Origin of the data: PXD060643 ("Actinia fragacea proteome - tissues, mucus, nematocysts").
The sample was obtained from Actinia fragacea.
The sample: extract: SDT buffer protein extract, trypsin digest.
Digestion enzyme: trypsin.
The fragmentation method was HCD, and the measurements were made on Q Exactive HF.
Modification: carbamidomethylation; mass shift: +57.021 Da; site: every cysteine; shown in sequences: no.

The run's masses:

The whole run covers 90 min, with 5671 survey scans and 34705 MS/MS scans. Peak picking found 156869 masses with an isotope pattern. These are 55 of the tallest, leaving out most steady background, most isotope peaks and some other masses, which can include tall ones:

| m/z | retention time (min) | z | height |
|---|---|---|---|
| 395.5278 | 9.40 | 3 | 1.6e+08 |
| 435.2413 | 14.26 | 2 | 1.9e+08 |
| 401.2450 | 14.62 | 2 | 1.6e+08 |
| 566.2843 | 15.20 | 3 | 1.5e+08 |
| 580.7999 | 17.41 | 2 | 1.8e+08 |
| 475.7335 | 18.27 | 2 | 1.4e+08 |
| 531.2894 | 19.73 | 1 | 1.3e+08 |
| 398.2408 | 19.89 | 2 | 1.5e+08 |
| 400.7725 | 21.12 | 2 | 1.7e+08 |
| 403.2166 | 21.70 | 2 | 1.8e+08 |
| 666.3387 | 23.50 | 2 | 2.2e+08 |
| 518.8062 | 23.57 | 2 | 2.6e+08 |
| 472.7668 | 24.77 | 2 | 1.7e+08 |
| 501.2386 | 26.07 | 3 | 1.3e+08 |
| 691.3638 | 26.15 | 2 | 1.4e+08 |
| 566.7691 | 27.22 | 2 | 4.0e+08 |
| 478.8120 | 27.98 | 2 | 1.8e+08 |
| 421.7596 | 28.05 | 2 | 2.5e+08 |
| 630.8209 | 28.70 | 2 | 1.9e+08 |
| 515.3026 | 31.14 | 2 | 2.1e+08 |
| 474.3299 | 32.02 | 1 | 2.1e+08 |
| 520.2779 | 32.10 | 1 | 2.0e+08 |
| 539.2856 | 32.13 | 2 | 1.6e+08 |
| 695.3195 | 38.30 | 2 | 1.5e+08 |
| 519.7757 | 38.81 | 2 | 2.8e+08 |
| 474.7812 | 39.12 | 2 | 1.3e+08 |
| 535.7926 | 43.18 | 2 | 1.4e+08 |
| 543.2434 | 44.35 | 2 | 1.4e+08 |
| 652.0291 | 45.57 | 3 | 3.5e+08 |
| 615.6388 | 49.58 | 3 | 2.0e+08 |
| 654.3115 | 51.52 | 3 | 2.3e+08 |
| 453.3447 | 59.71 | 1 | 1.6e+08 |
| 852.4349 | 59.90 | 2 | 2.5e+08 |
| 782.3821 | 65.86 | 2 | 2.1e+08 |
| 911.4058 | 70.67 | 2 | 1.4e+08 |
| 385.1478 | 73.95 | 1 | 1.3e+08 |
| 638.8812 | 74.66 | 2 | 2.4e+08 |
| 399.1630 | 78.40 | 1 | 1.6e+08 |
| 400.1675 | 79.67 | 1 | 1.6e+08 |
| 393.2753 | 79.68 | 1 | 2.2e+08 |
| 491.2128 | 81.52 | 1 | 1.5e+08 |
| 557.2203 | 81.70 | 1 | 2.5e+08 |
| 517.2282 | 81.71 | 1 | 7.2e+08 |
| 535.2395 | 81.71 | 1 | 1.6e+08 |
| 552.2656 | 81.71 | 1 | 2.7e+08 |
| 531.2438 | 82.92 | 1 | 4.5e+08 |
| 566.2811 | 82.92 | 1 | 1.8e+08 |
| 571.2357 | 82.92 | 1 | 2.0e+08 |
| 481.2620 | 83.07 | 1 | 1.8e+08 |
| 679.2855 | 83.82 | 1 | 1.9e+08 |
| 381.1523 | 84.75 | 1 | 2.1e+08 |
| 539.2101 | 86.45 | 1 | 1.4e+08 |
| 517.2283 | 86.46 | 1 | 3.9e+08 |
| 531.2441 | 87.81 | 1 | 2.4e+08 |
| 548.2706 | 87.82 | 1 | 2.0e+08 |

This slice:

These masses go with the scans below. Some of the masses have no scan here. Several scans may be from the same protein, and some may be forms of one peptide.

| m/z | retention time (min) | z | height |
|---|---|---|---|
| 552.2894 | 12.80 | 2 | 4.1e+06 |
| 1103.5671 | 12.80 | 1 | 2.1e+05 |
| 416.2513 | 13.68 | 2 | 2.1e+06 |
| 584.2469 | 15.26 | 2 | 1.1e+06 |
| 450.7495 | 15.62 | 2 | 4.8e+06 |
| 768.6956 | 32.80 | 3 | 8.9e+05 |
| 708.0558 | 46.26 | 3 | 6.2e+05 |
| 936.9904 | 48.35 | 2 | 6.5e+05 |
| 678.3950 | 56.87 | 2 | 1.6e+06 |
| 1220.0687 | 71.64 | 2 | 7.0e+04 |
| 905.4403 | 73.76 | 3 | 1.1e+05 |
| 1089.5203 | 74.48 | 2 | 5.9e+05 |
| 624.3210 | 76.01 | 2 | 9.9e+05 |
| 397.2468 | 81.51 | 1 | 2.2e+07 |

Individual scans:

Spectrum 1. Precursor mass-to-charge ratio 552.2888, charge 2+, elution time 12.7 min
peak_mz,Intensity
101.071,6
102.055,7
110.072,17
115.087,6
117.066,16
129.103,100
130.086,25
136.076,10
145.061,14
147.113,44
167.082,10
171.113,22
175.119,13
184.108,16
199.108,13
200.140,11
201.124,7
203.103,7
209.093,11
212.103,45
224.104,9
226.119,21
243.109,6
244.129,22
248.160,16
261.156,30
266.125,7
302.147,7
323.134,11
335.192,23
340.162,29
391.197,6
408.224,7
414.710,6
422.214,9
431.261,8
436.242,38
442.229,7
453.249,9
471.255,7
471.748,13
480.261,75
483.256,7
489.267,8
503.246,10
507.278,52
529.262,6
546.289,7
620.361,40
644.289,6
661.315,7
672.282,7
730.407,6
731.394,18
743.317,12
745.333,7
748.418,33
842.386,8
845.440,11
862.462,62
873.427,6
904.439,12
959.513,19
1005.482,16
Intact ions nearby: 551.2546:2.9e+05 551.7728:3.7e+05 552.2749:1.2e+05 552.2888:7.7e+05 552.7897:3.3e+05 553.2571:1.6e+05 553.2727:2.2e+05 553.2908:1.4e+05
ID: GSPNQLATSTK (high)
Marked peaks:
y1-H2O 129.103
y9^2+ 480.261
y8 862.462
y5 507.278
int. PN 212.103
y1 147.113
y6 620.361
y4 436.242
y7 748.418
int. PNQ 340.162
y1-NH3 130.086
y3 335.192
y9 959.513
y7-NH3 731.394
int. PN-CO 184.108
a2 117.066
y2 248.160
b2 145.061
y9-NH3^2+ 471.748
y8-NH3 845.440
b3-H2O 224.104
y5-H2O 489.267
y9-H2O^2+ 471.255
y7-H2O 730.407
immonium Q 101.071
int. NQ 243.109

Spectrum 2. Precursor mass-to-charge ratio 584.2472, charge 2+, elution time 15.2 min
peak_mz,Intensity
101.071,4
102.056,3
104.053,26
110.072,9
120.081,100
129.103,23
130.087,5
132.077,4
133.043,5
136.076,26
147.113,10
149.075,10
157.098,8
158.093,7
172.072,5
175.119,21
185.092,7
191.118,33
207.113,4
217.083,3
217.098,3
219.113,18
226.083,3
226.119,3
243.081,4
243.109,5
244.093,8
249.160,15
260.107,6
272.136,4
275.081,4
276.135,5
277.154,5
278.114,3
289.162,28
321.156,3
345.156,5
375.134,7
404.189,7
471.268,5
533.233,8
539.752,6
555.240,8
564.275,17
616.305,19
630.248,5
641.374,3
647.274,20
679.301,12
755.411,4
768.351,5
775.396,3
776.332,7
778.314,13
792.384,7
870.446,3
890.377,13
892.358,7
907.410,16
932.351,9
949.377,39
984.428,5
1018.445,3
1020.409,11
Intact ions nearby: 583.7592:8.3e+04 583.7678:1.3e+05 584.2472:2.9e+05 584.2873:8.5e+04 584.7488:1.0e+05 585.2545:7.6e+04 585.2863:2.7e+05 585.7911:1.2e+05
ID: FAGNMNEDNR (high)
Marked peaks:
immonium F 120.081
y8 949.377
a2 191.118
y2 289.162
immonium M 104.053
y1 175.119
y5 647.274
b2 219.113
y6 778.314
y9 1020.409
y8-NH3 932.351
int. NE 244.093
y4 533.233
y3 404.189
y7 892.358
int. MNE 375.134
y1-NH3 158.093
int. AGN 243.109
b3 276.135
y5-NH3 630.248
int. GN 172.072
y2-NH3 272.136
immonium E 102.056
int. NE-H2O 226.083

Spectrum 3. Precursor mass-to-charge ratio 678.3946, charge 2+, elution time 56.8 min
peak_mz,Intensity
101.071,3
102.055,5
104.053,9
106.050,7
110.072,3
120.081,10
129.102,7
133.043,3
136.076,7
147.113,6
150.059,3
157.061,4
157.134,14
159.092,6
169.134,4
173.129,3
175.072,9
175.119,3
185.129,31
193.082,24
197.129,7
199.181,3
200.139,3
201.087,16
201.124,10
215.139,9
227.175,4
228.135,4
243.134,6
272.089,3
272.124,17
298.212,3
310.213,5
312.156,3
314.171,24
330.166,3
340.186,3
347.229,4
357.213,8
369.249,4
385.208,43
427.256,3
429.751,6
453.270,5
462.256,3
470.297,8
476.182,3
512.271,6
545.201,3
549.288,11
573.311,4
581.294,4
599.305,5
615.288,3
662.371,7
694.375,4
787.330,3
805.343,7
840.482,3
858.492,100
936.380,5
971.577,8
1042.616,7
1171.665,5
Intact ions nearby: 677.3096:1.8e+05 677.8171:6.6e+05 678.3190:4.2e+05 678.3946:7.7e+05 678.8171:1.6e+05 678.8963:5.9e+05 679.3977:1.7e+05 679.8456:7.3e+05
ID: LAEAIPVISDSIK (high)
Marked peaks:
y8 858.492
b4 385.208
b2 185.129
b3 314.171
int. AEA 272.124
int. AE 201.087
a2 157.134
y5 549.288
int. IS 201.124
a4 357.213
y9 971.577
y6 662.371
int. PV 197.129
y10 1042.616
y1-H2O 129.102
int. PVISD 512.271
y8^2+ 429.751
y1 147.113
immonium E 102.055
int. IPV 310.213
int. PVISDS 599.305
y11 1171.665
int. PV-CO 169.134
y3 347.229
int. IS-CO 173.129
y4 462.256
y8-H2O 840.482

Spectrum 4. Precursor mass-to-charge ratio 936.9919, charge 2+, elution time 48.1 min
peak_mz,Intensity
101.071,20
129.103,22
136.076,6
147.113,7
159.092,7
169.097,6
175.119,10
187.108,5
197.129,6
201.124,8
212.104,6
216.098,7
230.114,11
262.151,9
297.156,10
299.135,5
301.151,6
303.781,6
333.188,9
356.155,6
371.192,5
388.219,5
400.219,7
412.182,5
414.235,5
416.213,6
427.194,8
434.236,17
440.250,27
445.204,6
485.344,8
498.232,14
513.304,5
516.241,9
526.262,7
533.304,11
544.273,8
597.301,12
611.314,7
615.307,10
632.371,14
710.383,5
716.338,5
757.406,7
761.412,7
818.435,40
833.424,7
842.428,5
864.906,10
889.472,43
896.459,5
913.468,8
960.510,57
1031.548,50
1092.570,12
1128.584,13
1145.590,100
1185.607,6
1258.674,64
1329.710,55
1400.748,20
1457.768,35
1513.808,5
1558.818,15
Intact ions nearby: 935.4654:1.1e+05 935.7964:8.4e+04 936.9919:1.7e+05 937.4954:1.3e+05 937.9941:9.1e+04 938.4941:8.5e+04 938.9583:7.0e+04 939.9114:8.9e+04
ID: VSQTGAALNAAAGEVVTASR (high)
Marked peaks:
y12 1145.590
y13 1258.674
y10 960.510
y14 1329.710
y11 1031.548
y9 889.472
y8 818.435
y16 1457.768
y15 1400.748
immonium Q 101.071
y4 434.236
y17 1558.818
y6 632.371
b7-H2O 597.301
y5 533.304
int. QT 230.114
y1 175.119
b7 615.307
b3-H2O 297.156
y2 262.151
y3 333.188
b10 913.468
int. VT 201.124
b6 544.273
y7 761.412
int. SQ 216.098
b6-H2O 526.262
int. TGAA 301.151
int. QT-H2O 212.104
b2-H2O 169.097
b4 416.213
b8-H2O 710.383
b2 187.108
a4 388.219
b9 842.428

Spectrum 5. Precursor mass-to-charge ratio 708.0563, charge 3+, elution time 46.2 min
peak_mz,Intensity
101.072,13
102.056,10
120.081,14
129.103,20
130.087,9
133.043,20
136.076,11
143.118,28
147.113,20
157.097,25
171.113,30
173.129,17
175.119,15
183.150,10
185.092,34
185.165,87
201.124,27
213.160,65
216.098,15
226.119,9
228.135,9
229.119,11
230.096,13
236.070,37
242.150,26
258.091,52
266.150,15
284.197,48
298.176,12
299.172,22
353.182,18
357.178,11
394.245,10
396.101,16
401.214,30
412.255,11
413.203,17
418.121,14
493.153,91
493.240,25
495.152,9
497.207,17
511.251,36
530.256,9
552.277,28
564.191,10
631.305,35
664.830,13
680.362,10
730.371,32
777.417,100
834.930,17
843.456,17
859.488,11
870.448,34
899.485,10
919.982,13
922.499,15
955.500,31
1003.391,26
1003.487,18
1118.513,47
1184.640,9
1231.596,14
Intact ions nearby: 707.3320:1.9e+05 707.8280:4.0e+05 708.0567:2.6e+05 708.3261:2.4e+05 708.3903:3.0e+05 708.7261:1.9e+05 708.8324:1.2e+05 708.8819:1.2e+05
ID: LVAVADPSSVAGRPGLIDQEK (fairly high)
Marked peaks:
y15^2+ 777.417
a2 185.165
b2 213.160
b3 284.197
y17^2+ 870.448
y19^2+ 955.500
int. AVA 242.150
y1 147.113
y1-H2O 129.103
y16^2+ 834.930
y18^2+ 919.982
immonium Q 101.072
int. IDQ 357.178
y8 899.485
immonium E 102.056
y1-NH3 130.087
int. VAG 228.135

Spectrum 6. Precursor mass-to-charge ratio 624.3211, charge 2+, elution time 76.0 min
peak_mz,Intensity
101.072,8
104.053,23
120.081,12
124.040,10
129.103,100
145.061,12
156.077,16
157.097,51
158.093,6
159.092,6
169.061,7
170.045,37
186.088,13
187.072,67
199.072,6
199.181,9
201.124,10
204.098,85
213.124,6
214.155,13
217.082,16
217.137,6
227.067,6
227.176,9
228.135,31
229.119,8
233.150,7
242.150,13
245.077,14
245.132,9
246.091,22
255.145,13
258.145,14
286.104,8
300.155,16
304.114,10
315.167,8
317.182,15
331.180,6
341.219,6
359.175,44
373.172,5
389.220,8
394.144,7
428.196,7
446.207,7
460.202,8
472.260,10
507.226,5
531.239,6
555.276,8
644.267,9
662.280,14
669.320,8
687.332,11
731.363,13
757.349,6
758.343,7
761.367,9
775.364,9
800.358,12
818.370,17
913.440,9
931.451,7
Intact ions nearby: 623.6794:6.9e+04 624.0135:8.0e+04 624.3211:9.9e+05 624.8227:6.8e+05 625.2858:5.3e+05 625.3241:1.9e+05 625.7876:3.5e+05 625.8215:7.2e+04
ID: GVTDSINMLLNA (high)
Marked peaks:
a2 129.103
y2 204.098
y2-NH3 187.072
b2 157.097
int. INM 359.175
int. IN 228.135
immonium M 104.053
int. NM 246.091
b8 818.370
y3-NH3 300.155
int. TD 217.082
y3 317.182
b3 258.145
y2-H2O 186.088
b8-H2O 800.358
b7 687.332
int. INML 472.260
int. VT 201.124
int. TDS 304.114
int. LL-CO 199.181
b9-H2O 913.440
int. ML 245.132
int. LL 227.176
b5 460.202
b7-H2O 669.320
int. SIN 315.167
int. TDS-H2O 286.104
b6-H2O 555.276
int. SINM 446.207
b9 931.451
int. LLN 341.219
int. ML-CO 217.137
int. TD-H2O 199.072
b4 373.172

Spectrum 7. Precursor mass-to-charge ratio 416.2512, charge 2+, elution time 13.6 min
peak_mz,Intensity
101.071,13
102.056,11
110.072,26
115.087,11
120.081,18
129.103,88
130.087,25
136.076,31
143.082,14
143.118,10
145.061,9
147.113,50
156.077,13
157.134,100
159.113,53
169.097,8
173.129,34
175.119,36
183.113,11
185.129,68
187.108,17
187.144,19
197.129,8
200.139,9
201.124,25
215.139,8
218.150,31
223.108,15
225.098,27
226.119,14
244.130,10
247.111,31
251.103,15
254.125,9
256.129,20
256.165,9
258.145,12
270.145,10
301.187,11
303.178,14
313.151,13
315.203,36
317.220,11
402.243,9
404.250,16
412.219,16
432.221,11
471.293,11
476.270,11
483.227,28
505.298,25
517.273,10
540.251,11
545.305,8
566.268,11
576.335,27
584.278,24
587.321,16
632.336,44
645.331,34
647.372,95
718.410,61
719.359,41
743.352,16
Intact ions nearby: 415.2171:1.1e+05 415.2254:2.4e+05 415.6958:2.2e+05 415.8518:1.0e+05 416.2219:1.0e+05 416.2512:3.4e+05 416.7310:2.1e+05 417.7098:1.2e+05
ID: LAAATSVAK (high)
Marked peaks:
a2 157.134
y7 647.372
y1-H2O 129.103
b2 185.129
y8 718.410
y1 147.113
y2 218.150
y6 576.335
y1-NH3 130.087
y5 505.298
y2-NH3 201.124
y4 404.250
int. AAT-H2O 226.119
int. SVA 258.145
y3 317.220
int. AAT 244.130
b3 256.165
y2-H2O 200.139

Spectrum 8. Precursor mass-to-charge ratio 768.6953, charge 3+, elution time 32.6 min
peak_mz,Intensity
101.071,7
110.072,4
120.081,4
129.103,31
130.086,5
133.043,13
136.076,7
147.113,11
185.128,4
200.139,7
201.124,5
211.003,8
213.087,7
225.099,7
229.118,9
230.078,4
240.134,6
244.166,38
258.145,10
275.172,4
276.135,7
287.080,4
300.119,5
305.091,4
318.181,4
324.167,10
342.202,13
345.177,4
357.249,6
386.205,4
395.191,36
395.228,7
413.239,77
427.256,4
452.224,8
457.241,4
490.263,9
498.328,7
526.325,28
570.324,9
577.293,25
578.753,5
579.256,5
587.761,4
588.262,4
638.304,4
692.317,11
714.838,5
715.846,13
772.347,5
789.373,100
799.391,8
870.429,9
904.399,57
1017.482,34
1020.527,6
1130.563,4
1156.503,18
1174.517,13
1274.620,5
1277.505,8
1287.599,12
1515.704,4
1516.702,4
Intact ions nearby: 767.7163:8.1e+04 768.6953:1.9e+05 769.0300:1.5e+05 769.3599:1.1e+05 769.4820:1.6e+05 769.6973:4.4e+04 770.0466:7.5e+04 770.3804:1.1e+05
ID: AKQEINDACGSLLDPDSSQQK (fairly high)
Marked peaks:
y7 789.373
y8 904.399
y7^2+ 395.191
y9 1017.482
y1-H2O 129.103
y5 577.293
b11-H2O 1156.503
b11 1174.517
int. LLD 342.202
immonium C(cam) 133.043
b12 1287.599
y1 147.113
y6 692.317
y2-NH3 258.145
y4 490.263
b5 570.324
int. LD 229.118
b8 870.429
b7 799.391
immonium Q 101.071
int. DP 213.087
b2 200.139
y12 1274.620
b11-H2O^2+ 13C 579.256
b11-H2O^2+ 578.753
y1-NH3 130.086
y7-NH3 772.347
int. PDS 300.119
int. SL 201.124
int. ND 230.078
int. CGS-H2O 287.080
y3-NH3 386.205
b4 457.241
b11^2+ 13C 588.262
b14 13C 1516.702
int. CGS 305.091
b14 1515.704
b11^2+ 587.761
y10 1130.563
y2 275.172

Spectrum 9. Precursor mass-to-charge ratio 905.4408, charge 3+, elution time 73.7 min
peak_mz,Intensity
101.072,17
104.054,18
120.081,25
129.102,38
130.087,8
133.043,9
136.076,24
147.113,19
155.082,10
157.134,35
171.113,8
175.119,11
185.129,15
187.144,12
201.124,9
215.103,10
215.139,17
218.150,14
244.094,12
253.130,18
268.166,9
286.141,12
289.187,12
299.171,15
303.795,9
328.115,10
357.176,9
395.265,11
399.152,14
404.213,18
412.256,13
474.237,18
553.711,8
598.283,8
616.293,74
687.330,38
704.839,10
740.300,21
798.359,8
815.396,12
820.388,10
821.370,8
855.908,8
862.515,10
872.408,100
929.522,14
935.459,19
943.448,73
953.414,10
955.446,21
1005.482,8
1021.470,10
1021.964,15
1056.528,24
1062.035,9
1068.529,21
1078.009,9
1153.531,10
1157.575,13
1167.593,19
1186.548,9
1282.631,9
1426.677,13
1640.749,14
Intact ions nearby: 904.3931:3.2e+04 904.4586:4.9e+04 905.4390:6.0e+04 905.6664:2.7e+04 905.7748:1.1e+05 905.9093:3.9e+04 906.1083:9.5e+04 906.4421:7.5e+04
ID: KFSVSYQDLVDSGMTLAGQAPDDAAK (high)
Marked peaks:
y9 872.408
y6 616.293
y10 943.448
y7 687.330
y1-H2O 129.102
int. LA-CO 157.134
immonium F 120.081
immonium Y 136.076
y11 1056.528
b8 955.446
b9 1068.529
b10 1167.593
y1 147.113
immonium M 104.054
y4 404.213
int. TL 215.139
immonium Q 101.072
int. LA 185.129
int. APDD 399.152
y2 218.150
b15-H2O 1640.749
y12 1157.575
b13 1426.677
int. TL-CO 187.144
y3 289.187
int. QD 244.094
y8 815.396
int. PDD 328.115
int. VD 215.103
b13-H2O^2+ 704.839
int. QDL 357.176
b11 1282.631
y2-NH3 201.124
y1-NH3 130.087
y8-NH3 798.359
b19-H2O^2+ 1005.482
y6-H2O 598.283
b15-NH3^2+ 821.370

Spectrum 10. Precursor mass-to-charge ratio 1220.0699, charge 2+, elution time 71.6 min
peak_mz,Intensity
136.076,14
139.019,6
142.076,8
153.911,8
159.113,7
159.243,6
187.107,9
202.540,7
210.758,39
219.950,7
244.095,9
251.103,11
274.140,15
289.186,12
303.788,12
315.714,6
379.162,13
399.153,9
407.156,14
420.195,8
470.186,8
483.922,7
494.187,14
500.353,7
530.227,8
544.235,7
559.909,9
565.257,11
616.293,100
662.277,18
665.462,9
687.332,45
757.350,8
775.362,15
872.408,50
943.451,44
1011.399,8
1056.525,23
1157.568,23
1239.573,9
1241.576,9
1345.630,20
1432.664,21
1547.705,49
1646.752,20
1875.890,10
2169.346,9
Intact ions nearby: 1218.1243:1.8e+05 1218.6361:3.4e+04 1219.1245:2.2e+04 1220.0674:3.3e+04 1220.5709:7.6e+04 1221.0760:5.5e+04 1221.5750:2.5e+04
Relative to scan 9, the neutral mass is about 275.18 Da lighter. The peaks in common include scan 9's y3, y6, y7, y9, y10, y11 and y12.
ID: SVSYQDLVDSGMTLAGQAPDDAAK (high)
Marked peaks:
y6 616.293
y9 872.408
y16 1547.705
y7 687.332
y10 943.451
y12 1157.568
y11 1056.525
y15 1432.664
y14 1345.630
y17 1646.752
b6-H2O 662.277
b3 274.140
b7-H2O 775.362
int. YQD 407.156
int. SYQD 494.187
immonium Y 136.076
int. SYQ 379.162
y3 289.186
b5 565.257
int. SY 251.103
int. APDD 399.153
b2 187.107
int. PDDAA 470.186
a2 159.113

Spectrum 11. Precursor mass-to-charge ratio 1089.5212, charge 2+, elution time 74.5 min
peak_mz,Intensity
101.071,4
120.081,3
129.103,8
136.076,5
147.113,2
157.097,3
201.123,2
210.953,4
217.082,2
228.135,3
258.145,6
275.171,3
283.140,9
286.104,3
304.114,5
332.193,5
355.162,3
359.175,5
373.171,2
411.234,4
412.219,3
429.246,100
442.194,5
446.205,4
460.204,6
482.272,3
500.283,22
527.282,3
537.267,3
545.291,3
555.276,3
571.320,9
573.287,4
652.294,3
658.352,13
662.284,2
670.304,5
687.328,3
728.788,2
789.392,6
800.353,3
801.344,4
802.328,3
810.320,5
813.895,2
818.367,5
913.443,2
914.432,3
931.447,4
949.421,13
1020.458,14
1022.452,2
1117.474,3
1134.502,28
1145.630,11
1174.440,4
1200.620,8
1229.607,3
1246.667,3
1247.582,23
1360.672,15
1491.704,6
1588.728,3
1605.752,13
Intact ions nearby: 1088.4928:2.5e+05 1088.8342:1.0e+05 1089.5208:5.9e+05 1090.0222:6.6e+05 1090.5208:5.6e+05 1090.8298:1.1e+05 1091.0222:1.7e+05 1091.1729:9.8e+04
Relative to scan 6, this peptide measures about 930.40 Da heavier. Recurring here: that scan's b2, b3, b4, b5, b7, b8 and b9. Shifted by that mass: that scan's y2 to 1134.502 (y11 here), y3 to 1247.582 (y12 here).
ID: GVTDSINMLLNACMSAAPGQK (high)
Marked peaks:
y4 429.246
y11 1134.502
y12 1247.582
y5 500.283
y13 1360.672
y10 1020.458
y9 949.421
y7 658.352
y15 1605.752
int. PGQ 283.140
y6 571.320
a2 129.103
y14 1491.704
b3 258.145
y8 789.392
b5 460.204
b8 818.367
y3 332.193
b5-H2O 442.194
b7-NH3 670.304
int. TDS 304.114
int. INM 359.175
b8-NH3 801.344
b6 573.287
y4-H2O 411.234
int. SINM 446.205
b9 931.447
immonium Q 101.071
b6-H2O 555.276
b4-H2O 355.162
b9-NH3 914.432
b2 157.097
b8-H2O 800.353
int. TDS-H2O 286.104
int. IN 228.135
y15-NH3 1588.728
a6 545.291
b7 687.328
y11-NH3 1117.474
y4-NH3 412.219
b12 1229.607
y2 275.171
b9-H2O 913.443
y1 147.113
int. VT 201.123
b4 373.171
int. TD 217.082

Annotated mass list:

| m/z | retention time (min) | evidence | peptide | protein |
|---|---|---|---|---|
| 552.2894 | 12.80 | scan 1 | GSPNQLATSTK | Talin-2-like (A0A6P8IU60) |
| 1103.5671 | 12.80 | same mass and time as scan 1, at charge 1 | GSPNQLATSTK | Talin-2-like (A0A6P8IU60) |
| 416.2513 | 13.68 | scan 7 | LAAATSVAK | Talin-2-like (A0A6P8IU60) |
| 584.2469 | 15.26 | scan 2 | FAGNMNEDNR | Talin-2-like (A0A6P8IU60) |
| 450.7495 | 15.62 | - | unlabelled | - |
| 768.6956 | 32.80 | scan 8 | AKQEINDACGSLLDPDSSQQK | Talin-2-like (A0A6P8IU60) |
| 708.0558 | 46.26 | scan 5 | LVAVADPSSVAGRPGLIDQEK | Talin-2-like (A0A6P8IU60) |
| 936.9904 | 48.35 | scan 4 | VSQTGAALNAAAGEVVTASR | Talin-2-like (A0A6P8IU60) |
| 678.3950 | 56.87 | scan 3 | LAEAIPVISDSIK | Talin-2-like (A0A6P8IU60) |
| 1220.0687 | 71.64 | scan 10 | SVSYQDLVDSGMTLAGQAPDDAAK | Talin-2-like (A0A6P8IU60) |
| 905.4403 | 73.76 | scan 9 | KFSVSYQDLVDSGMTLAGQAPDDAAK | Talin-2-like (A0A6P8IU60) |
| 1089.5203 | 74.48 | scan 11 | GVTDSINMLLNACMSAAPGQK | Talin-2-like (A0A6P8IU60) |
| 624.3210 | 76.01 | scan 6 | GVTDSINMLLNA | Talin-2-like (A0A6P8IU60) |
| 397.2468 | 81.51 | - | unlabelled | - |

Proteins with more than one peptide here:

- Scans 1, 2, 3, 4, 5, 6, 7, 8, 9, 10 and 11: 11 peptides of Talin-2-like (LOC116304195, A0A6P8IU60, Actinia tenebrosa). These scans cover residues 1263-1319, 1362-1382, 1424-1436, 1467-1487, 1491-1511, 1513-1521 and 1567-1576 of its 2562 residues.